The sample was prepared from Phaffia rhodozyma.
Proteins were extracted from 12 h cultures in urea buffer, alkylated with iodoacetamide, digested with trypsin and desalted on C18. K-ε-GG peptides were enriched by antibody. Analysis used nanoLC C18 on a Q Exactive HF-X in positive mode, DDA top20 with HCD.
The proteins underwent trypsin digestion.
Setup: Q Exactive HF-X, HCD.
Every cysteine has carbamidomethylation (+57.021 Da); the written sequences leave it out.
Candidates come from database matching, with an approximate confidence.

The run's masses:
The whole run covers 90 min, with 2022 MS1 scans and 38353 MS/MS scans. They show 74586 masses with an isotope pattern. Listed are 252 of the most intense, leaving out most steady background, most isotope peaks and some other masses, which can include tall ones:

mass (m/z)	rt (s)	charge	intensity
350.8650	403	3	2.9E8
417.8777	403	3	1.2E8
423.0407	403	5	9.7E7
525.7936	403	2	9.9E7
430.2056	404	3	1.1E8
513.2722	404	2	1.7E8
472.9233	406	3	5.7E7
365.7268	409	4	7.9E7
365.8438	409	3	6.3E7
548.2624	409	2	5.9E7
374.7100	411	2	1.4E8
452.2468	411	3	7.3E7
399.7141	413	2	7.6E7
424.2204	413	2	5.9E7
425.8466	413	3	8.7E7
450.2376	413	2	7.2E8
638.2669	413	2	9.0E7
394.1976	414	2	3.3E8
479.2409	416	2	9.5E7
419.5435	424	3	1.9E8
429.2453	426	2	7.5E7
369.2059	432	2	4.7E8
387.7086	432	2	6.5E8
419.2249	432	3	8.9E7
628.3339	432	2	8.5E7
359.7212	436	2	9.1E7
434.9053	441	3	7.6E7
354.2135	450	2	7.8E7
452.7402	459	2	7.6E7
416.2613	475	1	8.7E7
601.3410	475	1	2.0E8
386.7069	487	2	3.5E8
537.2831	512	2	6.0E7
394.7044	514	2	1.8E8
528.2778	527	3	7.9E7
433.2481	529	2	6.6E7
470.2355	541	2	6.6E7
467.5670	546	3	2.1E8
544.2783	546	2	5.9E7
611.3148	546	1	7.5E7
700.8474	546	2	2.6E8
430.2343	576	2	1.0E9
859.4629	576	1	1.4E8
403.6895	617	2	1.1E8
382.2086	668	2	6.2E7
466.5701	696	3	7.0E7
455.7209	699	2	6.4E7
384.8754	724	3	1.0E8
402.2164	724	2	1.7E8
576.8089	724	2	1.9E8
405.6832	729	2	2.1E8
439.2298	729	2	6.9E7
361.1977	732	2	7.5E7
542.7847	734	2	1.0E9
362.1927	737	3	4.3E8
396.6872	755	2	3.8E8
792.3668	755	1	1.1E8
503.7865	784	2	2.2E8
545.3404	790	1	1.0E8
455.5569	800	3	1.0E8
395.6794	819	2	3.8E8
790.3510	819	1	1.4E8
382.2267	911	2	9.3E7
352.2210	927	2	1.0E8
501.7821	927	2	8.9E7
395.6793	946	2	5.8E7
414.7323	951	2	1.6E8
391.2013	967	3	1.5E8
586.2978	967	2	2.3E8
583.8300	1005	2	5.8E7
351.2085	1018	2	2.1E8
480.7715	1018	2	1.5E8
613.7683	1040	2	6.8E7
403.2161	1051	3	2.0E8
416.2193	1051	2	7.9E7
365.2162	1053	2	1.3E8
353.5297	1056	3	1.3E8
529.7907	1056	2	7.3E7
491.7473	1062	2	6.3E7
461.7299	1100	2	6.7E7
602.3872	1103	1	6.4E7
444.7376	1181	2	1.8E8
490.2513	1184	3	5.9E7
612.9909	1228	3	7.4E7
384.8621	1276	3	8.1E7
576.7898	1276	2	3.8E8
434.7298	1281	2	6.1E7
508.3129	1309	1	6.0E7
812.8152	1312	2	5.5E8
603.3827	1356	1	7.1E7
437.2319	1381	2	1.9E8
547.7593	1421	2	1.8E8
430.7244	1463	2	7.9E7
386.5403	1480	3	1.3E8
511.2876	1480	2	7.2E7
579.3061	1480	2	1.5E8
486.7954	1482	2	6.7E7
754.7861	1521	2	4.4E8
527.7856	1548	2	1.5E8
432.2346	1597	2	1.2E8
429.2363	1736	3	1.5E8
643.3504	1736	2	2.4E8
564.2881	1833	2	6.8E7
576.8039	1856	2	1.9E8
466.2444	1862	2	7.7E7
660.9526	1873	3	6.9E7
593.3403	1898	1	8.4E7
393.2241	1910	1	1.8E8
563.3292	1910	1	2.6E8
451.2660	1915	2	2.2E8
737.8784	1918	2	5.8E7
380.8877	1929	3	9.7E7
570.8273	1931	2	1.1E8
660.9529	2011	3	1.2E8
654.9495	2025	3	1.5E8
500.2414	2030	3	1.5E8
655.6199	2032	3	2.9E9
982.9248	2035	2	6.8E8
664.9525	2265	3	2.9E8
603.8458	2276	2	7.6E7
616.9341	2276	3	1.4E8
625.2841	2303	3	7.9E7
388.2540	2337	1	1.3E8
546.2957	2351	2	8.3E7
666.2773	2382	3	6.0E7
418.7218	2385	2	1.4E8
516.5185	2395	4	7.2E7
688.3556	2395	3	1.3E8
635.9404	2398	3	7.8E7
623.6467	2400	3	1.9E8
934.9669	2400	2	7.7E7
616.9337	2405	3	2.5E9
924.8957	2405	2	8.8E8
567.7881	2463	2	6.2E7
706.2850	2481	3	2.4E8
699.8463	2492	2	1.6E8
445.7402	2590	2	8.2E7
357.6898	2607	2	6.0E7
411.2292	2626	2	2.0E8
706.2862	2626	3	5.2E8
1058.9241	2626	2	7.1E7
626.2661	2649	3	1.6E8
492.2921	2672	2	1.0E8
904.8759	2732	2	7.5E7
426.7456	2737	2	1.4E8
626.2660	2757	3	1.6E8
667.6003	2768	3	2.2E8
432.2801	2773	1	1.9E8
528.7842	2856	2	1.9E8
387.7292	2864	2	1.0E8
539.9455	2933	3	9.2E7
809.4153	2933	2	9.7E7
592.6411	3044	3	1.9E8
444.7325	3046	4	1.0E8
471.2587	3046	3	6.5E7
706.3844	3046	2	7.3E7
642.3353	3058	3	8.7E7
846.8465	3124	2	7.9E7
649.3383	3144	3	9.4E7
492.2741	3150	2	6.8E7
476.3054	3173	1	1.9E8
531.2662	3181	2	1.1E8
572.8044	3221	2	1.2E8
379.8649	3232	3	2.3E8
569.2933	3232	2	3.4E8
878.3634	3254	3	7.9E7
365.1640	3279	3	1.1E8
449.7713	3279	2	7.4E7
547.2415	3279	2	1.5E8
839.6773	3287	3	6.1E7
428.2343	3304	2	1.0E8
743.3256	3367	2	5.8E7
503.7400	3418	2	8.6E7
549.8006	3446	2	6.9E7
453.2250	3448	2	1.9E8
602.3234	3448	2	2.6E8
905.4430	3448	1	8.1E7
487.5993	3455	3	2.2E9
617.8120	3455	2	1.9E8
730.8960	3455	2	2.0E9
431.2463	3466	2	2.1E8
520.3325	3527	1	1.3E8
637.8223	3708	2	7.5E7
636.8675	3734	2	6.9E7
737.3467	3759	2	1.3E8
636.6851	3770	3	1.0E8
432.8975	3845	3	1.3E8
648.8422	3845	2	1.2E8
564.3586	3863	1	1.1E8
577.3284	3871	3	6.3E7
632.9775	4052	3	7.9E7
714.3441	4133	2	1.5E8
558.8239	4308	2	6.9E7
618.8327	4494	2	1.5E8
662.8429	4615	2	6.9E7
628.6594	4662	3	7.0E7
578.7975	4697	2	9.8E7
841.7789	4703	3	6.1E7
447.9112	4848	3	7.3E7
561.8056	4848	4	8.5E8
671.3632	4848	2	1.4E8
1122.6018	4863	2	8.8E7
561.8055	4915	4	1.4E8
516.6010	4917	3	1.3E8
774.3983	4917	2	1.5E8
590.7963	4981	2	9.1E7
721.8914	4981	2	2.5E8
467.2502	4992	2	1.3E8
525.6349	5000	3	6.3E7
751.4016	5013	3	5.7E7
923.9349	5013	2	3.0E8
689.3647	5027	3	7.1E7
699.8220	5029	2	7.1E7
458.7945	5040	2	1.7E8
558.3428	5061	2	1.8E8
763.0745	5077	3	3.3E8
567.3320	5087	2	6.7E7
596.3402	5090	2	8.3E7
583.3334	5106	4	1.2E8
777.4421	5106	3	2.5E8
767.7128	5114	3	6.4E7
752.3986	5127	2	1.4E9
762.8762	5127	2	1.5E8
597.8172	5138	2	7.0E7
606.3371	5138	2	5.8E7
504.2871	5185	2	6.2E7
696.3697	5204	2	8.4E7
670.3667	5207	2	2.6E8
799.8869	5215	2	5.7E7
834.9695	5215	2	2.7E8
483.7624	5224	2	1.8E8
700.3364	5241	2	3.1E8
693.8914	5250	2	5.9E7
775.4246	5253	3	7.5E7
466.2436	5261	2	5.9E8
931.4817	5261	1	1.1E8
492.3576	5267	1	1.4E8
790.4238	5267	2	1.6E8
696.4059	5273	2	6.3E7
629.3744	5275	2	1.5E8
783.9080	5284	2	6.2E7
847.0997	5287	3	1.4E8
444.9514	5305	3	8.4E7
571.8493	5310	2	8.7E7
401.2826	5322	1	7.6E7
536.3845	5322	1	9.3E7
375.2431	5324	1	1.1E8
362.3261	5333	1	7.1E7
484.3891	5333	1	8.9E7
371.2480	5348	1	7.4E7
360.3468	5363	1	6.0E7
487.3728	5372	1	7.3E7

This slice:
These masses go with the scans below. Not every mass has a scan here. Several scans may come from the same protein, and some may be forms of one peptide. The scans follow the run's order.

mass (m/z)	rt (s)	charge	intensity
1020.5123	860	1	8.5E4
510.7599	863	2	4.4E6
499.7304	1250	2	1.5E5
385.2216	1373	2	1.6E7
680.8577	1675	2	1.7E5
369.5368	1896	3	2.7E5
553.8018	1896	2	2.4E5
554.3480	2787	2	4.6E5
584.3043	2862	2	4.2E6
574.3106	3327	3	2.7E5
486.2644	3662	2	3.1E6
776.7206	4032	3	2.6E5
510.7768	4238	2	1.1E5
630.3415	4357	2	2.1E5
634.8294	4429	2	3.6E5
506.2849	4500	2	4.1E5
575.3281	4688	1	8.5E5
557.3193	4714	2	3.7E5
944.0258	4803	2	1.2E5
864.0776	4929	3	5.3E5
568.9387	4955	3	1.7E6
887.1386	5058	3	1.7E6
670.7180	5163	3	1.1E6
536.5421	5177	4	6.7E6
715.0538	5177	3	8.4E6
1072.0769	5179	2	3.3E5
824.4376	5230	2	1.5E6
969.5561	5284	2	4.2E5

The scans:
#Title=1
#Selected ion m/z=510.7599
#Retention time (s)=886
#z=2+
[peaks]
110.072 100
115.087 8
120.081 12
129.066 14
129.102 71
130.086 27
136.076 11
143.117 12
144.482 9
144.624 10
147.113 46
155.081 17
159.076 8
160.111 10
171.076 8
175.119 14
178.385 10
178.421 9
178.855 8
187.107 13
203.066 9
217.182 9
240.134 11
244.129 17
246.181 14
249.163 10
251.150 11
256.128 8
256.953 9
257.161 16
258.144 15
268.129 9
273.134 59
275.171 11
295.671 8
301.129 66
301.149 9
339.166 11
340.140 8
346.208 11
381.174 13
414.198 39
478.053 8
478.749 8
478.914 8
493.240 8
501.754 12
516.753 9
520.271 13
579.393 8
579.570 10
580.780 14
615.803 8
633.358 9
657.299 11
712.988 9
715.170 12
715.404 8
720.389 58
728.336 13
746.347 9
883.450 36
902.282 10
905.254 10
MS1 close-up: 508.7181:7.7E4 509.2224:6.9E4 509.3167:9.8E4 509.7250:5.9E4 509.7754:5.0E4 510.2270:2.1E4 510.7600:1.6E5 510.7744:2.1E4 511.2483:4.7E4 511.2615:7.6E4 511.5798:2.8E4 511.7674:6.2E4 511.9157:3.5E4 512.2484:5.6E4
What it could be:
- HYSISSAQK (0.99)
From: assimilatory sulfite reductase (NADPH) (A0A0F7SGE2, Phaffia rhodozyma)
What each peak is: 110.072 is Imm-H, 129.102 is y1-H2O, 130.086 is y1-NH3, 136.076 is Imm-Y, 147.113 is y1, 159.076 is int SA, 257.161 is y2-H2O, 258.144 is y2-NH3, 273.134 is a2, 275.171 is y2, 301.129 is b2, 346.208 is y3, 501.754 is prec-H2O++, 520.271 is y5, 633.358 is y6, 657.299 is b6-H2O, 720.389 is y7, 728.336 is b7-H2O, 746.347 is b7, 883.450 is y8

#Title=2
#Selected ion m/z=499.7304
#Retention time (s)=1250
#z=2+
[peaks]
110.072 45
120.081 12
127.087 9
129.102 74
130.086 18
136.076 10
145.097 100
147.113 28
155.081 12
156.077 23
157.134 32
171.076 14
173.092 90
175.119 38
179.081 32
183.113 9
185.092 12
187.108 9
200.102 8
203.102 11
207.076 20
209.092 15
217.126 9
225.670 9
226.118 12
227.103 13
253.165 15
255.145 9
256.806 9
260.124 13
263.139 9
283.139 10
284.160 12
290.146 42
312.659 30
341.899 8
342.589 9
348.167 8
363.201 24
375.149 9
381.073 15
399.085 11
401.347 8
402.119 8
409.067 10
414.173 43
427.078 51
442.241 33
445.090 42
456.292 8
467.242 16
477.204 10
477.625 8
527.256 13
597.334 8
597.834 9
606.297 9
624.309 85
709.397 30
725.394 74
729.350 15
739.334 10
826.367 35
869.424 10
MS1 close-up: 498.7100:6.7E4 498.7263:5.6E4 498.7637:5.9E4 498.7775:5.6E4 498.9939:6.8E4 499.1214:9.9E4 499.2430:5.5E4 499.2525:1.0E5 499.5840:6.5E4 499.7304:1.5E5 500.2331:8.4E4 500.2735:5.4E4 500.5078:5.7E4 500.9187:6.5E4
What it could be:
- TASDPLGGGSH (0.99)
From: Membrane coat complex Retromer, subunit VPS5/SNX1, Sorting nexins, and related PX domain-containing proteins (A0A0F7SG02, Phaffia rhodozyma)
What each peak is: 110.072 is Imm-H, 145.097 is a2, 155.081 is b2-H2O, 156.077 is y1, 173.092 is b2, 260.124 is b3, 312.659 is y7++, 375.149 is b4, 414.173 is y5, 527.256 is y6, 606.297 is y7-H2O, 624.309 is y7, 739.334 is y8, 826.367 is y9

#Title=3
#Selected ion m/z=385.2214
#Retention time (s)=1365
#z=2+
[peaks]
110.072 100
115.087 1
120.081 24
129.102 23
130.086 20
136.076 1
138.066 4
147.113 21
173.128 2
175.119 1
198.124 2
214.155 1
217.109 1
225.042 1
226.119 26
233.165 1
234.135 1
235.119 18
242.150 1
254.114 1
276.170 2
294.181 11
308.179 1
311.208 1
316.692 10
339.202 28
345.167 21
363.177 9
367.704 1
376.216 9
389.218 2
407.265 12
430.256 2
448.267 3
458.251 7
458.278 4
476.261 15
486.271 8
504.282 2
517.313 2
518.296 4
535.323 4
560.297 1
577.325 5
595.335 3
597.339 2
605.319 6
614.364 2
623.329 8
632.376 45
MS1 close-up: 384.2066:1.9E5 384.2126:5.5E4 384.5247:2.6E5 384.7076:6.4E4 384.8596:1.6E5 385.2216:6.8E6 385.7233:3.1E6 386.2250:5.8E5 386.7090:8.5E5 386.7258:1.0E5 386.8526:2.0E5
What it could be:
- HIAPGFK (0.60)
From: Exocyst subunit-Sec10p (A0A0F7SEM0, Phaffia rhodozyma), if the peptide is right
What each peak is: 110.072 is Imm-H, 120.081 is Imm-F, 129.102 is y1-H2O, 130.086 is y1-NH3, 147.113 is y1, 226.119 is int APG, 276.170 is y2-H2O, 294.181 is y2, 308.179 is y6-NH3++, 316.692 is y6++, 339.202 is int IAPG, 376.216 is prec-H2O++, 448.267 is a5, 458.251 is b5-H2O, 476.261 is b5, 595.335 is a6, 605.319 is b6-H2O, 623.329 is b6, 632.376 is y6

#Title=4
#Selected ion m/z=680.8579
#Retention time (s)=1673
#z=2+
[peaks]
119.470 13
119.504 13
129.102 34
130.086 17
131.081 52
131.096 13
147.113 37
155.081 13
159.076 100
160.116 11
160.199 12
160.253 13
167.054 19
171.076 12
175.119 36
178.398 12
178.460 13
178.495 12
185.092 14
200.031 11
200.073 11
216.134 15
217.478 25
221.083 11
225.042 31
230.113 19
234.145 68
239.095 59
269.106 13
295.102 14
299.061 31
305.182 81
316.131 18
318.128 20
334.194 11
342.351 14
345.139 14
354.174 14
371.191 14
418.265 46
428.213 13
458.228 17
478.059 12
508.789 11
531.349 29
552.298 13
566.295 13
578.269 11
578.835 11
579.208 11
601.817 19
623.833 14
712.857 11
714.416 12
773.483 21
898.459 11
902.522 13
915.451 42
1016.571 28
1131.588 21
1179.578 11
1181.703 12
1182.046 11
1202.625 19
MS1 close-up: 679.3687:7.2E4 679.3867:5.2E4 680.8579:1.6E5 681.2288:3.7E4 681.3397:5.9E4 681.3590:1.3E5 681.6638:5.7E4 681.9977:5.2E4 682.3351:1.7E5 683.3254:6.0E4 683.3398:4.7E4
What it could be:
- SAADNEK(gg)LLASK (0.99)
From: Permease of the major facilitator superfamily (A0A0F7SNX8, Phaffia rhodozyma)
What each peak is: 129.102 is y1-H2O, 130.086 is y1-NH3, 131.081 is a2, 147.113 is y1, 159.076 is b2, 216.134 is y2-H2O, 230.113 is b3, 234.145 is y2, 305.182 is y3, 345.139 is b4, 418.265 is y4, 508.789 is y8++, 531.349 is y5, 566.295 is y9++, 601.817 is y10++, 773.483 is y6, 902.522 is y7, 1016.571 is y8, 1131.588 is y9, 1202.625 is y10

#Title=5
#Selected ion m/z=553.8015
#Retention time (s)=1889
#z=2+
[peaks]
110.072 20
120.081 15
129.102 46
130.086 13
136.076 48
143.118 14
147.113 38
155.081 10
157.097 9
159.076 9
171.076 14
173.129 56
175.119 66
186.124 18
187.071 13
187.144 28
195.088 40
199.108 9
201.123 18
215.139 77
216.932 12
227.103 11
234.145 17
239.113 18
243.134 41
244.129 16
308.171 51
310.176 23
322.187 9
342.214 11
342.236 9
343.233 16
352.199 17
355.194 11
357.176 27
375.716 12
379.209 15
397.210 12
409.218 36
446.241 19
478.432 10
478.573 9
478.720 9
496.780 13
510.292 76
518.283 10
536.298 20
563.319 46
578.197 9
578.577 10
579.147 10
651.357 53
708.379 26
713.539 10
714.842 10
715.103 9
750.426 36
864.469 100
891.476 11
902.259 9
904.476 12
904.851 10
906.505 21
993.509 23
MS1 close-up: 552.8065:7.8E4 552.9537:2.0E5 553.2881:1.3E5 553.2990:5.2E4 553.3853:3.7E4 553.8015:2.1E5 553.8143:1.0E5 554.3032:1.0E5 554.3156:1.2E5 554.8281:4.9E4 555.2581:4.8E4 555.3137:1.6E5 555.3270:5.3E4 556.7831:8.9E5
What it could be:
- LENVK(gg)SFR (0.99)
From: Zn(2)-C6 fungal-type DNA-binding domain (A0A0F7SPV0, Phaffia rhodozyma)
What each peak is: 120.081 is Imm-F, 175.119 is y1, 215.139 is a2, 243.134 is b2, 322.187 is y2, 357.176 is b3, 375.716 is y5++, 409.218 is y3, 651.357 is y4, 750.426 is y5, 864.469 is y6, 993.509 is y7

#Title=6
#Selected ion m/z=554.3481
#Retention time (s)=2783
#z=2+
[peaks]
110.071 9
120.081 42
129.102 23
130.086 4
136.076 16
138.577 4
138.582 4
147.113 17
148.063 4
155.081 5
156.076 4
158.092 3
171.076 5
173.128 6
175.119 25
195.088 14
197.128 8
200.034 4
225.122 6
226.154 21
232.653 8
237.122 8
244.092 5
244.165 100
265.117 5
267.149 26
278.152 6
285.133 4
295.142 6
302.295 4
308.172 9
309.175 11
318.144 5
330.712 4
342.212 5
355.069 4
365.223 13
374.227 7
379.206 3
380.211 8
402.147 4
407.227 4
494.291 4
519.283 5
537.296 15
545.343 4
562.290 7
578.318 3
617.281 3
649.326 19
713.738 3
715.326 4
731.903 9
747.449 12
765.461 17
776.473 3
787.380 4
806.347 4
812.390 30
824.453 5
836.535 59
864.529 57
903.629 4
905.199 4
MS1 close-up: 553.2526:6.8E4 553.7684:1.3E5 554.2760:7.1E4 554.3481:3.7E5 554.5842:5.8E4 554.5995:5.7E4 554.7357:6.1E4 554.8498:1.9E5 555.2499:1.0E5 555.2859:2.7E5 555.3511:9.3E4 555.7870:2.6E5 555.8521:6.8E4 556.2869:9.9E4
What it could be:
- RLPPLTSVPK (0.70)
From: assimilatory sulfite reductase (NADPH) (A0A0F7SGE2, Phaffia rhodozyma), if the peptide is right
What each peak is: 129.102 is y1-H2O, 130.086 is y1-NH3, 147.113 is y1, 226.154 is y2-H2O, 244.165 is y2, 330.712 is b6-H2O++, 374.227 is b7-H2O++, 545.343 is prec-H2O++, 747.449 is b7-H2O, 765.461 is b7, 836.535 is a8, 864.529 is b8

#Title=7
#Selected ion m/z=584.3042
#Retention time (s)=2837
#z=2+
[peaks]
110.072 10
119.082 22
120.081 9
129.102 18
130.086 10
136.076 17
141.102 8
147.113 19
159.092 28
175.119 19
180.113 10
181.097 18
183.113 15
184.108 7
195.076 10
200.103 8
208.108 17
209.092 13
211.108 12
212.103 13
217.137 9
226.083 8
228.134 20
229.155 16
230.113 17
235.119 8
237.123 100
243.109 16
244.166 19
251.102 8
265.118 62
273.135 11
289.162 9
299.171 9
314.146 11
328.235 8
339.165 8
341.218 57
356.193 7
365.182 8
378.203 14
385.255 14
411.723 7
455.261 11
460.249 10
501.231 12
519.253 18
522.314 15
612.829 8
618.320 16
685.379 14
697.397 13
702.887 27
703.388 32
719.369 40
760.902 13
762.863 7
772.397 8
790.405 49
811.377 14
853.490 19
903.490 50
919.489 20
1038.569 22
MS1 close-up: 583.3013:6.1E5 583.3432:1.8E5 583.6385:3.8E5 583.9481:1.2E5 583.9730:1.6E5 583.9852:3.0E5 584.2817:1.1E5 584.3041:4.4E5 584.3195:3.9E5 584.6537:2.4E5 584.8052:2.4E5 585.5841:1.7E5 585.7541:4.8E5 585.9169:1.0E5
What it could be:
- TYLATVTENR (0.99)
From: assimilatory sulfite reductase (NADPH) (A0A0F7SGE2, Phaffia rhodozyma)
What each peak is: 136.076 is Imm-Y, 175.119 is y1, 237.123 is a2, 265.118 is b2, 289.162 is y2, 378.203 is b3, 519.253 is y4, 618.320 is y5, 719.369 is y6, 772.397 is y7-H2O, 790.405 is y7, 903.490 is y8

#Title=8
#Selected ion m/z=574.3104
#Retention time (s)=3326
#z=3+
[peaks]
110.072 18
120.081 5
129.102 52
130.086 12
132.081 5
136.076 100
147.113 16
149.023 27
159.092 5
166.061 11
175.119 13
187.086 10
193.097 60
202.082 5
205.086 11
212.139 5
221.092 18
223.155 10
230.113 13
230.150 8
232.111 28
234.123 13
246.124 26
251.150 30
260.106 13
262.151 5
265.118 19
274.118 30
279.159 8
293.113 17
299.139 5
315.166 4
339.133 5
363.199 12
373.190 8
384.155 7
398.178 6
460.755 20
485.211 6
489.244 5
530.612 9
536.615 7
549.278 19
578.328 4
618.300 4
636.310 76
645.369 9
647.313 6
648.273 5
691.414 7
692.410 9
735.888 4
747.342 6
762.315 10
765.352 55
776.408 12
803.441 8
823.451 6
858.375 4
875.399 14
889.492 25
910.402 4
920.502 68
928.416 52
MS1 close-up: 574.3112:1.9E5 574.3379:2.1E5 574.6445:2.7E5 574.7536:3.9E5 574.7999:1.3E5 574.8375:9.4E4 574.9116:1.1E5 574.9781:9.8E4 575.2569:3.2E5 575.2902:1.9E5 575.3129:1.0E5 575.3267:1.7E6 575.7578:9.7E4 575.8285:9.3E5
What it could be:
- LHTQIQDGHLFNAVK (0.90)
From: Signal recognition particle subunit SRP72 (A0A0F7SFR1, Phaffia rhodozyma)
What each peak is: 110.072 is Imm-H, 120.081 is Imm-F, 129.102 is y1-H2O, 130.086 is y1-NH3, 147.113 is y1, 223.155 is a2, 251.150 is b2, 536.615 is y14+++, 578.328 is y5, 691.414 is y6, 735.888 is y13++

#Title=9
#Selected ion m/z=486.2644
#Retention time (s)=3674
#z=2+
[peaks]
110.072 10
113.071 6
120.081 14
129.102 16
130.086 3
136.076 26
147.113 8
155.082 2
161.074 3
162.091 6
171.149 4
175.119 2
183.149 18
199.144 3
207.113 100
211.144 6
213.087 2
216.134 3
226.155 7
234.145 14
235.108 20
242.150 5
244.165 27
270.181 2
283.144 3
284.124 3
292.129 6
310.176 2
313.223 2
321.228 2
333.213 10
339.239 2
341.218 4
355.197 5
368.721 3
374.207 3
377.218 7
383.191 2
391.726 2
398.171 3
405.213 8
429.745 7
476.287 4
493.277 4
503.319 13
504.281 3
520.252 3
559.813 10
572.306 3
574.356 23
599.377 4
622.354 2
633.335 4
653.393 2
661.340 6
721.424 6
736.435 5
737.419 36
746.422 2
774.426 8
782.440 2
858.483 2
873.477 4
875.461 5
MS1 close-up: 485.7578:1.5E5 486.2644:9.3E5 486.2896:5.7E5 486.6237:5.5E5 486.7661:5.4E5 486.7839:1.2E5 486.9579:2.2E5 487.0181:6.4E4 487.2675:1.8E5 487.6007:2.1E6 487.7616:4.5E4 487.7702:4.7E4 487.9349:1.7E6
What it could be:
- SFYAGLVSK (0.99)
From: assimilatory sulfite reductase (NADPH) (A0A0F7SGE2, Phaffia rhodozyma)
What each peak is: 120.081 is Imm-F, 129.102 is y1-H2O, 130.086 is y1-NH3, 136.076 is Imm-Y, 147.113 is y1, 207.113 is a2, 216.134 is y2-H2O, 234.145 is y2, 235.108 is b2, 242.150 is int AGL, 270.181 is int GLV, 292.129 is int YAG, 333.213 is y3, 341.218 is int AGLV, 398.171 is b3, 405.213 is int YAGL, 503.319 is y5, 574.356 is y6, 737.419 is y7
Probably mixed in: KPLPDAVHILEPK (3+), giving 226.155 is b2, 244.165 is y2, 339.239 is b3, 599.377 is y5, 622.354 is b6, 721.424 is b7, 736.435 is y6, 858.483 is b8

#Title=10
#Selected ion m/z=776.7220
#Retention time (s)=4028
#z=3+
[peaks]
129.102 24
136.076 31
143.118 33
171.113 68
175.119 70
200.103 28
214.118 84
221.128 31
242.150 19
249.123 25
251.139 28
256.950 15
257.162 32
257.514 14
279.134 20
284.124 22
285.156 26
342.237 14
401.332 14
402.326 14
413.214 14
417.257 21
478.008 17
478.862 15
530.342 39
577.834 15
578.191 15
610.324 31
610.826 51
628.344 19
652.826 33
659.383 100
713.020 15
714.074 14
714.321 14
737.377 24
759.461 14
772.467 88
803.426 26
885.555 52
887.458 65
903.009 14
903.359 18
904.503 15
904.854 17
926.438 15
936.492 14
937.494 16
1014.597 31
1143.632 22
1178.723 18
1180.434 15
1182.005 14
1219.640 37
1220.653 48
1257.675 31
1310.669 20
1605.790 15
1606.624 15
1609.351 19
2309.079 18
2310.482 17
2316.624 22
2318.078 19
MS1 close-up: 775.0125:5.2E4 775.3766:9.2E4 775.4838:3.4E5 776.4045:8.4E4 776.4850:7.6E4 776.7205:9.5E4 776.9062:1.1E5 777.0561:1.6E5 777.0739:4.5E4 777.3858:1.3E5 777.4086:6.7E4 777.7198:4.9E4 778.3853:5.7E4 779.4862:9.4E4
What it could be:
- GGVAQTDAEGNANEELIELK(gg)R (0.99)
From: BTB/POZ fold (A0A0F7SH09, Phaffia rhodozyma)
What each peak is: 175.119 is y1, 214.118 is b3, 257.162 is y3-NH3++, 285.156 is b4, 413.214 is b5, 417.257 is y2, 530.342 is y3, 659.383 is y4, 772.467 is y5, 885.555 is y6, 1014.597 is y7, 1143.632 is y8, 1257.675 is y9

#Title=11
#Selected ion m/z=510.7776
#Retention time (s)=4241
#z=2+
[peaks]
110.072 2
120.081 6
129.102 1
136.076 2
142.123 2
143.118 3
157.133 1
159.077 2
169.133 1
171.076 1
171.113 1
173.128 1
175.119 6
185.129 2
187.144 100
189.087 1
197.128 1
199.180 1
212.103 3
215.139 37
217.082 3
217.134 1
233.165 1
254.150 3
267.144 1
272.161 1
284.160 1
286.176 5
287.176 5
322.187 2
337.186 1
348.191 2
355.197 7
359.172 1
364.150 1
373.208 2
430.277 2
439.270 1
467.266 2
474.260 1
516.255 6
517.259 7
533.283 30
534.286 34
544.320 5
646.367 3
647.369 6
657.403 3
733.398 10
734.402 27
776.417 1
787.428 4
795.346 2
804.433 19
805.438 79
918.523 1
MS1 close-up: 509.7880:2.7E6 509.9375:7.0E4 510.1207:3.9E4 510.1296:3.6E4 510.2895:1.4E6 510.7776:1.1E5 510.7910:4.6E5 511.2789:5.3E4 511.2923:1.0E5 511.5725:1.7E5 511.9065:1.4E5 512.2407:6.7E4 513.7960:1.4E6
What it could be:
- TDFLNGVVR (0.90)
From: Exocyst subunit-Sec10p (A0A0F7SEM0, Phaffia rhodozyma)
What each peak is: 120.081 is Imm-F, 175.119 is y1, 189.087 is a2, 217.082 is b2, 364.150 is b3, 430.277 is y4, 544.320 is y5, 657.403 is y6

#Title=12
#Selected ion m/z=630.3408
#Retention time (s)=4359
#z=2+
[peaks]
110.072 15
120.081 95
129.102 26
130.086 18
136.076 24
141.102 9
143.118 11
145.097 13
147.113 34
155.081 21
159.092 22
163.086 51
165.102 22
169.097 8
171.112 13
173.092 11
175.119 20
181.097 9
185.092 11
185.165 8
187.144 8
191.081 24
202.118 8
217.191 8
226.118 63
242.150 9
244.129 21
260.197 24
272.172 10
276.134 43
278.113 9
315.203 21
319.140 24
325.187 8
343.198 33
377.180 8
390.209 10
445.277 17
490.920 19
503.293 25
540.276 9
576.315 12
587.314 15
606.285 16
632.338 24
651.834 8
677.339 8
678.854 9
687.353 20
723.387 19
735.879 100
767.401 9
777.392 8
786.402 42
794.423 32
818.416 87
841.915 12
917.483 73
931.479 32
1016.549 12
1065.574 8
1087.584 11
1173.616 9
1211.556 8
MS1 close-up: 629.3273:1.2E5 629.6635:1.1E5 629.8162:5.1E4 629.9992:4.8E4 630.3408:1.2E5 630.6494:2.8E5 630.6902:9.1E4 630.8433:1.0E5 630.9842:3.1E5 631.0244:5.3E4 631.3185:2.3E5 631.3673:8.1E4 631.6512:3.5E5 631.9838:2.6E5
What it could be:
- ATAVVWELQSR (0.99)
From: assimilatory sulfite reductase (NADPH) (A0A0F7SGE2, Phaffia rhodozyma)
What each peak is: 145.097 is a2, 155.081 is b2-H2O, 159.092 is Imm-W, 173.092 is b2, 175.119 is y1, 226.118 is b3-H2O, 244.129 is b3, 315.203 is a4, 325.187 is b4-H2O, 343.198 is b4, 390.209 is y3, 503.293 is y4, 632.338 is y5, 818.416 is y6, 917.483 is y7, 1016.549 is y8, 1087.584 is y9

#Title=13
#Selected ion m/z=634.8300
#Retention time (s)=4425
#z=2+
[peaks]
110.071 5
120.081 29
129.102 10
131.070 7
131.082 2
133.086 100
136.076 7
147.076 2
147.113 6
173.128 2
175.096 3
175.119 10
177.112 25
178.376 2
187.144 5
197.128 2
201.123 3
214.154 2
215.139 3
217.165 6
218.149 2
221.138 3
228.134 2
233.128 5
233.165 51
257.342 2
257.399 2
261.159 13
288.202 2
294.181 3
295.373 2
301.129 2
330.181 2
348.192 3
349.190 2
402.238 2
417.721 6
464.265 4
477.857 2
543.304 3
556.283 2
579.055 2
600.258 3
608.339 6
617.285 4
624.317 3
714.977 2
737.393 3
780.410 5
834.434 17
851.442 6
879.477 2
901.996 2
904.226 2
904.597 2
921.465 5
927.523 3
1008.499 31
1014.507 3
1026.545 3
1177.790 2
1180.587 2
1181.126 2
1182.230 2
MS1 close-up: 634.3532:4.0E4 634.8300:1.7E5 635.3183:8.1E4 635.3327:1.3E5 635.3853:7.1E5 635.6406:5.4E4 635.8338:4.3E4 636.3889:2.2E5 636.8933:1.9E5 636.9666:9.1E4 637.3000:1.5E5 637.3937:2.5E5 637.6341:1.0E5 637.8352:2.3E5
What it could be:
- FISSPEGGSLFK (0.99)
From: assimilatory sulfite reductase (NADPH) (A0A0F7SGE2, Phaffia rhodozyma)
What each peak is: 120.081 is Imm-F, 129.102 is y1-H2O, 147.113 is y1, 233.165 is a2, 261.159 is b2, 294.181 is y2, 330.181 is b3-H2O, 348.192 is b3, 417.721 is y8++, 608.339 is y6, 834.434 is y8, 921.465 is y9, 1008.499 is y10

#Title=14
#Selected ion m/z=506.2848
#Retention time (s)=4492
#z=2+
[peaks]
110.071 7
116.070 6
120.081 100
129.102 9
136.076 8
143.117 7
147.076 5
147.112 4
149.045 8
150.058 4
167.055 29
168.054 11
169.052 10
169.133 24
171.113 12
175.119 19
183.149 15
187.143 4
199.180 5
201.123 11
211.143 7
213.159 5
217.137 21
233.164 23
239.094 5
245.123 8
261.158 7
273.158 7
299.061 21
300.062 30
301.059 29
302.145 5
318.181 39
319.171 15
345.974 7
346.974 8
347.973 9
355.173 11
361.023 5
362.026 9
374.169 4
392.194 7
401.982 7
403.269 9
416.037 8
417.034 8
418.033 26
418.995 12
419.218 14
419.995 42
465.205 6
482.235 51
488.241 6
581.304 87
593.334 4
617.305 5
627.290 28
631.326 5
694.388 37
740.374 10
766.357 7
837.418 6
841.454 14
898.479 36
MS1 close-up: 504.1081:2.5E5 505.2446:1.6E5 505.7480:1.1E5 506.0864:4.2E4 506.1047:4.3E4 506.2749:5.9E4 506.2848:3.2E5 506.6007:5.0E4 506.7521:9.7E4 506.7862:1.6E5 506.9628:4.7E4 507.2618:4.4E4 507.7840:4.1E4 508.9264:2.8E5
What it could be:
- LGFIVYGSR (0.99)
From: serine C-palmitoyltransferase (A0A0F7SLS0, Phaffia rhodozyma)
What each peak is: 120.081 is Imm-F, 136.076 is Imm-Y, 143.117 is a2, 171.113 is b2, 175.119 is y1, 213.159 is int IV, 233.164 is int FI-CO, 245.123 is y2-NH3, 261.158 is int FI, 302.145 is y3-NH3, 318.181 is b3, 319.171 is y3, 465.205 is y4-NH3, 482.235 is y4, 581.304 is y5, 694.388 is y6, 841.454 is y7, 898.479 is y8

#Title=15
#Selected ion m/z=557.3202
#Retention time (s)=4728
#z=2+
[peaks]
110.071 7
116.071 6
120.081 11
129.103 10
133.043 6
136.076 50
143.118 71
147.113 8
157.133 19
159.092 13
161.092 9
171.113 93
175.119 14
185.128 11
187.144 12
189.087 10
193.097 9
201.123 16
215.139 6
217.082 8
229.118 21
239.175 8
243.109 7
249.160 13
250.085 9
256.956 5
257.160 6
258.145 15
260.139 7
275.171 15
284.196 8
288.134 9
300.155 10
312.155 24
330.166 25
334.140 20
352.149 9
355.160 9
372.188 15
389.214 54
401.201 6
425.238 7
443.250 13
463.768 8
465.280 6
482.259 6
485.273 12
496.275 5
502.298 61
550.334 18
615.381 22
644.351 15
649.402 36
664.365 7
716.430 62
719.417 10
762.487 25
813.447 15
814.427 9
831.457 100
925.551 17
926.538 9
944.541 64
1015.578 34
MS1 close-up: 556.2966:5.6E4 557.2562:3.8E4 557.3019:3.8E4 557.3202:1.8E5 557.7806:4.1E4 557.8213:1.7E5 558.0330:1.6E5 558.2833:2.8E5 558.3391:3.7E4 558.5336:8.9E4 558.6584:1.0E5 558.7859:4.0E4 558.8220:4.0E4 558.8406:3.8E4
What it could be:
- STYIVYVIR (0.99)
From: Membrane coat complex Retromer, subunit VPS5/SNX1, Sorting nexins, and related PX domain-containing proteins (A0A0F7SG02, Phaffia rhodozyma)
What each peak is: 136.076 is Imm-Y, 161.092 is a2, 175.119 is y1, 189.087 is b2, 334.140 is b3-H2O, 352.149 is b3, 550.334 is y4, 649.402 is y5, 762.487 is y6, 925.551 is y7

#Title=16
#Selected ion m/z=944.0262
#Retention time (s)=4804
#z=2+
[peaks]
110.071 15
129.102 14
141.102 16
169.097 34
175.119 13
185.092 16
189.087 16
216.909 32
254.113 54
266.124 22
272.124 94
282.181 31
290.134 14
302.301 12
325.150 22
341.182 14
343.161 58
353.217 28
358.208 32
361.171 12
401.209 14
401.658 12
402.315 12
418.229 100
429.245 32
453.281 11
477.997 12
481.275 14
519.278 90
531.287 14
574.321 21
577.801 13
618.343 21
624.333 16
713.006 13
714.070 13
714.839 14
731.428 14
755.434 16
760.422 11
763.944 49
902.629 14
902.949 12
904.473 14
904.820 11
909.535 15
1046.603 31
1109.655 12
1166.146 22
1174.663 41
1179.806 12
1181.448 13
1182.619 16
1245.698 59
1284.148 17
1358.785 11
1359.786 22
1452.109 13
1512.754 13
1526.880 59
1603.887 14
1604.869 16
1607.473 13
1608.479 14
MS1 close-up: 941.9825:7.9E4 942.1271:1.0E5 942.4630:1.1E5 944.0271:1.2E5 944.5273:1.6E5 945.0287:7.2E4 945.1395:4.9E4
What it could be:
- TSTAPALAQTTLLVTPSSK (0.99)
From: assimilatory sulfite reductase (NADPH) (A0A0F7SGE2, Phaffia rhodozyma)
What each peak is: 129.102 is y1-H2O, 141.102 is int AP-CO, 169.097 is int AP, 185.092 is int PS, 189.087 is b2, 272.124 is b3-H2O, 282.181 is int PAL, 290.134 is b3, 341.182 is int TAPA, 343.161 is b4-H2O, 353.217 is int APAL, 361.171 is b4, 418.229 is y4, 481.275 is int PALAQ, 519.278 is y5, 618.343 is y6, 624.333 is b7-H2O, 731.428 is y7, 755.434 is y15-NH3++, 763.944 is y15++, 1046.603 is y10, 1174.663 is y11, 1245.698 is y12, 1358.785 is y13, 1526.880 is y15

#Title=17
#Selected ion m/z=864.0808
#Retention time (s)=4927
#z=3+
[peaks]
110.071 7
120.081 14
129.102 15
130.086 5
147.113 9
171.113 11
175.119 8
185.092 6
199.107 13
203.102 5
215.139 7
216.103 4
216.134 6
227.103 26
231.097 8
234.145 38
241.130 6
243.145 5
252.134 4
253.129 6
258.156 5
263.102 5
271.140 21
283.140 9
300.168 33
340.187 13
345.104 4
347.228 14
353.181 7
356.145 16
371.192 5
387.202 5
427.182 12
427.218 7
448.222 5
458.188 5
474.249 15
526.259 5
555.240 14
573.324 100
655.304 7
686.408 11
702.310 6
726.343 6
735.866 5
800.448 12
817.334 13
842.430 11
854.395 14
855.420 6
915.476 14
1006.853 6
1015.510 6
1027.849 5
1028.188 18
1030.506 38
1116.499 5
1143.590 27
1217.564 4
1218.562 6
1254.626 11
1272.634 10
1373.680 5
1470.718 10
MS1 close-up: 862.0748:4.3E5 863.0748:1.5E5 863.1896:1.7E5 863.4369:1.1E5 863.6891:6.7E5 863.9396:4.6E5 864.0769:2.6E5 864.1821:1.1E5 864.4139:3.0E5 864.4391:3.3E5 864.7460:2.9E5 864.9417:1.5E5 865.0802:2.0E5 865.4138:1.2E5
What it could be:
- GK(gg)PEEAQFDTTELDDNLPEISK (0.99)
From: Monocarboxylate transporter (A0A0F7SIE3, Phaffia rhodozyma)
What each peak is: 120.081 is Imm-F, 129.102 is y1-H2O, 130.086 is y1-NH3, 147.113 is y1, 185.092 is int TT-H2O, 199.107 is int PE-CO, 203.102 is int TT, 216.134 is y2-H2O, 227.103 is int PE, 231.097 is int TE, 234.145 is y2, 263.102 is int FD, 283.140 is b2-NH3, 300.168 is b2, 340.187 is int LPE, 345.104 is int DDN, 347.228 is y3, 356.145 is int PEE, 427.182 is int PEEA, 427.218 is int PEIS, 458.188 is int EEAQ, 526.259 is b4, 555.240 is int PEEAQ, 573.324 is y5, 655.304 is b5, 686.408 is y6, 702.310 is int PEEAQF, 726.343 is b6, 800.448 is y7, 854.395 is b7, 915.476 is y8, 1030.506 is y9, 1116.499 is b9, 1143.590 is y10, 1254.626 is y11-H2O, 1272.634 is y11, 1373.680 is y12

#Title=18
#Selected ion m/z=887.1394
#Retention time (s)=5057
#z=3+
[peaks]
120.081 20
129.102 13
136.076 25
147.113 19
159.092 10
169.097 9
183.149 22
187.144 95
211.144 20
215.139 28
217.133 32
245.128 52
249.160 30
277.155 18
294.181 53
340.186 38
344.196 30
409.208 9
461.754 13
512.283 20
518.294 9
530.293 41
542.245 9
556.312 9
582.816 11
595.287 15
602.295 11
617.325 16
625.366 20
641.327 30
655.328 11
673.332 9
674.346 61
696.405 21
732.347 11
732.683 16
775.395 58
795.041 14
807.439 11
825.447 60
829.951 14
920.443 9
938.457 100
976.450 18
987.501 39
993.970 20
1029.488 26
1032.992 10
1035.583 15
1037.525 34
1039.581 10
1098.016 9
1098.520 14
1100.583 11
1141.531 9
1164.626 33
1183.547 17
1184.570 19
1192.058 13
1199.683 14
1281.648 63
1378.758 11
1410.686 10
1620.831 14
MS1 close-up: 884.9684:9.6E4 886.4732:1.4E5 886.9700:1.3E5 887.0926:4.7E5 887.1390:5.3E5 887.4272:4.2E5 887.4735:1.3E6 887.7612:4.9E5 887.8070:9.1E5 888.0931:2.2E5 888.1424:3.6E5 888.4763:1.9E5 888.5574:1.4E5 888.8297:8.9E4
What it could be:
- TLPATK(gg)LAEPIEPFVYTGSPSAQK (0.90)
From: assimilatory sulfite reductase (NADPH) (A0A0F7SGE2, Phaffia rhodozyma)
What each peak is: 120.081 is Imm-F, 129.102 is y1-H2O, 136.076 is Imm-Y, 147.113 is y1, 169.097 is int PA, 183.149 is int LP-CO, 187.144 is a2, 211.144 is int LP, 215.139 is b2, 217.133 is int PF-CO, 245.128 is int PF, 294.181 is b3-H2O, 340.186 is int EPI, 344.196 is int PFV, 512.283 is y5-H2O, 530.293 is y5, 556.312 is int K(gg)LAE, 617.325 is y6, 625.366 is b11++, 641.327 is y12++, 674.346 is y7, 696.405 is int PATK(gg)LA, 775.395 is y8, 920.443 is y9-H2O, 938.457 is y9, 1037.525 is y10, 1039.581 is b9, 1281.648 is y12, 1378.758 is b12, 1410.686 is y13, 1620.831 is y15
Probably mixed in: YLTSHATSWRPGTDSGYAIWDFK (3+), giving 277.155 is b2, 409.208 is y3, 595.287 is y4, 602.295 is b5, 673.332 is b6

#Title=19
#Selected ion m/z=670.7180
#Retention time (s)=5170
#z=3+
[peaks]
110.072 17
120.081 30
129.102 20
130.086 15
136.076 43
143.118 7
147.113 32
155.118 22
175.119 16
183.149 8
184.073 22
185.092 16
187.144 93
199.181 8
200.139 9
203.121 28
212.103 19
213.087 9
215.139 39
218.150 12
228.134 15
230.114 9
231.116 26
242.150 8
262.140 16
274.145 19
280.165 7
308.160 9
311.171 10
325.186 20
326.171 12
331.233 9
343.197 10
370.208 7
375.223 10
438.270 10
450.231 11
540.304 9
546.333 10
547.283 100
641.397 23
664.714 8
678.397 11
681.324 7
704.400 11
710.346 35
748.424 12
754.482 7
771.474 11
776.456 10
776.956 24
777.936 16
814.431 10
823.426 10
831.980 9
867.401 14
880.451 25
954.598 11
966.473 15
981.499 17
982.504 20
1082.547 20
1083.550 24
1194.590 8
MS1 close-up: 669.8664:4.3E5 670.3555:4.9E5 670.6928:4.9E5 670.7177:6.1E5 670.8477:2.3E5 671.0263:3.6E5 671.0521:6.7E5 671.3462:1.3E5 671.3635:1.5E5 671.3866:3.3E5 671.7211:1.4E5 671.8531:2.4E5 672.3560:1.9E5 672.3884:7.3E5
What it could be:
- QTLLFTSQHSLLPNVLAK (0.99)
From: assimilatory sulfite reductase (NADPH) (A0A0F7SGE2, Phaffia rhodozyma)
What each peak is: 110.072 is Imm-H, 120.081 is Imm-F, 129.102 is y1-H2O, 130.086 is y1-NH3, 147.113 is y1, 200.139 is y2-H2O, 212.103 is b2-H2O, 213.087 is b2-NH3, 218.150 is y2, 230.114 is b2, 311.171 is int PNV, 325.186 is b3-H2O, 326.171 is b3-NH3, 331.233 is y3, 343.197 is b3, 438.270 is b4-H2O, 546.333 is y10++, 641.397 is y6, 664.714 is prec-H2O+++, 704.400 is b6, 754.482 is y7, 777.936 is y14++, 954.598 is y9

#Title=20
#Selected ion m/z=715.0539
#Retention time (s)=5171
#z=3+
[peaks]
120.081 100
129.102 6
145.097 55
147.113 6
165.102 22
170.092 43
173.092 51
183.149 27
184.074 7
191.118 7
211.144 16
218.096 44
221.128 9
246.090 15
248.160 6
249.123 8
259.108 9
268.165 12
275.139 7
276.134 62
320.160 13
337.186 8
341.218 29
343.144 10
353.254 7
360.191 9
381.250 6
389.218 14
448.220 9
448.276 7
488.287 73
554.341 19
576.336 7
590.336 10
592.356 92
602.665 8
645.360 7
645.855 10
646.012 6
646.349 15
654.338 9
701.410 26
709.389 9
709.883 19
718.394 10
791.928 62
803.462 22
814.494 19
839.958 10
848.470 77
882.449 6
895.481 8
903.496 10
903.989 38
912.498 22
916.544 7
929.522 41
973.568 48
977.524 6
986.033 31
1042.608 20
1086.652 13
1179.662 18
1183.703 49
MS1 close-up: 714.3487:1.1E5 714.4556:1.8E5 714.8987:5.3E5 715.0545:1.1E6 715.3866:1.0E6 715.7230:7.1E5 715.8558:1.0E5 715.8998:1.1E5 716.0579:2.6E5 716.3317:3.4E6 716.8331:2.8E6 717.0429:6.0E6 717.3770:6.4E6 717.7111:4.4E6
What it could be:
- TAFQLFQQHIDIFGRPPK (0.99)
From: assimilatory sulfite reductase (NADPH) (A0A0F7SGE2, Phaffia rhodozyma)
What each peak is: 120.081 is Imm-F, 129.102 is y1-H2O, 145.097 is a2, 147.113 is y1, 173.092 is b2, 276.134 is int FQ, 320.160 is b3, 341.218 is y3, 389.218 is int FQL, 448.220 is b4, 554.341 is y5, 590.336 is y10++, 645.360 is y11-H2O++, 645.855 is y11-NH3++, 701.410 is y6, 709.883 is y12-NH3++, 718.394 is y12++, 791.928 is y13++, 814.494 is y7, 839.958 is y14-NH3++, 848.470 is y14++, 903.496 is y15-H2O++, 903.989 is y15-NH3++, 912.498 is y15++, 929.522 is y8, 977.524 is y16-NH3++, 986.033 is y16++, 1042.608 is y9, 1179.662 is y10

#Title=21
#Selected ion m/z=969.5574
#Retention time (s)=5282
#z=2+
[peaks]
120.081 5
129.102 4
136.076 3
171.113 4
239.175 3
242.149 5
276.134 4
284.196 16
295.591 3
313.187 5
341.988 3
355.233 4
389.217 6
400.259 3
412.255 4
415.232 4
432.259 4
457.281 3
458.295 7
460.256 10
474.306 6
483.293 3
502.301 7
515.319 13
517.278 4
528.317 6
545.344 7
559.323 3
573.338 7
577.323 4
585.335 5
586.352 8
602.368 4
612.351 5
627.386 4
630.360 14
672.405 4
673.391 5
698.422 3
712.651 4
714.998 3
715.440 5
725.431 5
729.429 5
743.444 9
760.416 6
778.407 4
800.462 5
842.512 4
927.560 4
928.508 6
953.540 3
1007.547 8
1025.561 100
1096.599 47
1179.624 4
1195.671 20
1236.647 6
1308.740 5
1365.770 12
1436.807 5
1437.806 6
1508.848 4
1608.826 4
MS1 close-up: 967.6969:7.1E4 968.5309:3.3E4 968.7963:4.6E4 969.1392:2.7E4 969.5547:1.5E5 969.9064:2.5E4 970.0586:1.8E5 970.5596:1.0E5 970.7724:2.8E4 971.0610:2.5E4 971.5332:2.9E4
What it could be:
- GLLFAAGLVAPPASSAGPLTK (0.98)
From: assimilatory sulfite reductase (NADPH) (A0A0F7SGE2, Phaffia rhodozyma)
What each peak is: 120.081 is Imm-F, 129.102 is y1-H2O, 171.113 is b2, 242.149 is int AGL, 284.196 is b3, 313.187 is int AAGL, 458.295 is y4, 474.306 is a5, 502.301 is b5, 515.319 is y5, 545.344 is a6, 573.338 is b6, 586.352 is y6, 602.368 is a7, 612.351 is b7-H2O, 630.360 is b7, 673.391 is y7, 725.431 is b8-H2O, 743.444 is b8, 760.416 is y8, 842.512 is b9, 928.508 is y10, 1007.547 is y11-H2O, 1025.561 is y11, 1096.599 is y12, 1195.671 is y13, 1308.740 is y14, 1365.770 is y15, 1436.807 is y16, 1437.806 is y16 isotope

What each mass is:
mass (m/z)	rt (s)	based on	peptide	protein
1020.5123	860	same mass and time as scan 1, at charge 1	HYSISSAQK	assimilatory sulfite reductase (NADPH) (A0A0F7SGE2)
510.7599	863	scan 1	HYSISSAQK	assimilatory sulfite reductase (NADPH) (A0A0F7SGE2)
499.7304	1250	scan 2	TASDPLGGGSH	Membrane coat complex Retromer, subunit VPS5/SNX1, Sorting nexins, and related PX domain-containing proteins (A0A0F7SG02)
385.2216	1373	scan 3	HIAPGFK (uncertain)	Exocyst subunit-Sec10p (A0A0F7SEM0), if the peptide is right
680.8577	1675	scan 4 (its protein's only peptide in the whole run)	SAADNEK(gg)LLASK	Permease of the major facilitator superfamily (A0A0F7SNX8) (rests on one peptide)
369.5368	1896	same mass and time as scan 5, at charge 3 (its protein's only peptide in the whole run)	LENVK(gg)SFR	Zn(2)-C6 fungal-type DNA-binding domain (A0A0F7SPV0) (rests on one peptide)
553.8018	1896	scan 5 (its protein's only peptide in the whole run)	LENVK(gg)SFR	Zn(2)-C6 fungal-type DNA-binding domain (A0A0F7SPV0) (rests on one peptide)
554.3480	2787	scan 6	RLPPLTSVPK (uncertain)	assimilatory sulfite reductase (NADPH) (A0A0F7SGE2), if the peptide is right
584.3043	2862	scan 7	TYLATVTENR	assimilatory sulfite reductase (NADPH) (A0A0F7SGE2)
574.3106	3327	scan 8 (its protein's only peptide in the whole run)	LHTQIQDGHLFNAVK	Signal recognition particle subunit SRP72 (A0A0F7SFR1) (rests on one peptide)
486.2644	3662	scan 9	SFYAGLVSK	assimilatory sulfite reductase (NADPH) (A0A0F7SGE2)
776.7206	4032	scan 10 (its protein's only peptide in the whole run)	GGVAQTDAEGNANEELIELK(gg)R	BTB/POZ fold (A0A0F7SH09) (rests on one peptide)
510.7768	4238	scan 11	TDFLNGVVR	Exocyst subunit-Sec10p (A0A0F7SEM0)
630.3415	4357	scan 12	ATAVVWELQSR	assimilatory sulfite reductase (NADPH) (A0A0F7SGE2)
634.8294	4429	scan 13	FISSPEGGSLFK	assimilatory sulfite reductase (NADPH) (A0A0F7SGE2)
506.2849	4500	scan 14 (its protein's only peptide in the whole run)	LGFIVYGSR	serine C-palmitoyltransferase (A0A0F7SLS0) (rests on one peptide)
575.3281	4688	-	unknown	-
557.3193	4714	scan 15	STYIVYVIR	Membrane coat complex Retromer, subunit VPS5/SNX1, Sorting nexins, and related PX domain-containing proteins (A0A0F7SG02)
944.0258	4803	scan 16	TSTAPALAQTTLLVTPSSK	assimilatory sulfite reductase (NADPH) (A0A0F7SGE2)
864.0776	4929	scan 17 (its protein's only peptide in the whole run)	GK(gg)PEEAQFDTTELDDNLPEISK	Monocarboxylate transporter (A0A0F7SIE3) (rests on one peptide)
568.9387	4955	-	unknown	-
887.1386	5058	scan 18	TLPATK(gg)LAEPIEPFVYTGSPSAQK	assimilatory sulfite reductase (NADPH) (A0A0F7SGE2)
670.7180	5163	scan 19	QTLLFTSQHSLLPNVLAK	assimilatory sulfite reductase (NADPH) (A0A0F7SGE2)
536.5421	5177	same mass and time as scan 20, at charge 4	TAFQLFQQHIDIFGRPPK	assimilatory sulfite reductase (NADPH) (A0A0F7SGE2)
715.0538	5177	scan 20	TAFQLFQQHIDIFGRPPK	assimilatory sulfite reductase (NADPH) (A0A0F7SGE2)
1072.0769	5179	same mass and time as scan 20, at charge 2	TAFQLFQQHIDIFGRPPK	assimilatory sulfite reductase (NADPH) (A0A0F7SGE2)
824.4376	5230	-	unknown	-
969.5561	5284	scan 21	GLLFAAGLVAPPASSAGPLTK	assimilatory sulfite reductase (NADPH) (A0A0F7SGE2)

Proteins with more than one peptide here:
- Scans 1, 7, 9, 12, 13, 16, 18, 19, 20 and 21: 10 peptides of assimilatory sulfite reductase (NADPH) (A0A0F7SGE2, Phaffia rhodozyma). These scans cover residues 72-82, 209-232, 333-371, 388-406, 637-646, 718-744, 756-767 and 807-815 of its 1026 residues. Scan 6 may belong here too.
- Scans 2 and 15: 2 peptides of Membrane coat complex Retromer, subunit VPS5/SNX1, Sorting nexins, and related PX domain-containing proteins (A0A0F7SG02, Phaffia rhodozyma). These scans cover residues 117-125 and 623-633 of its 633 residues.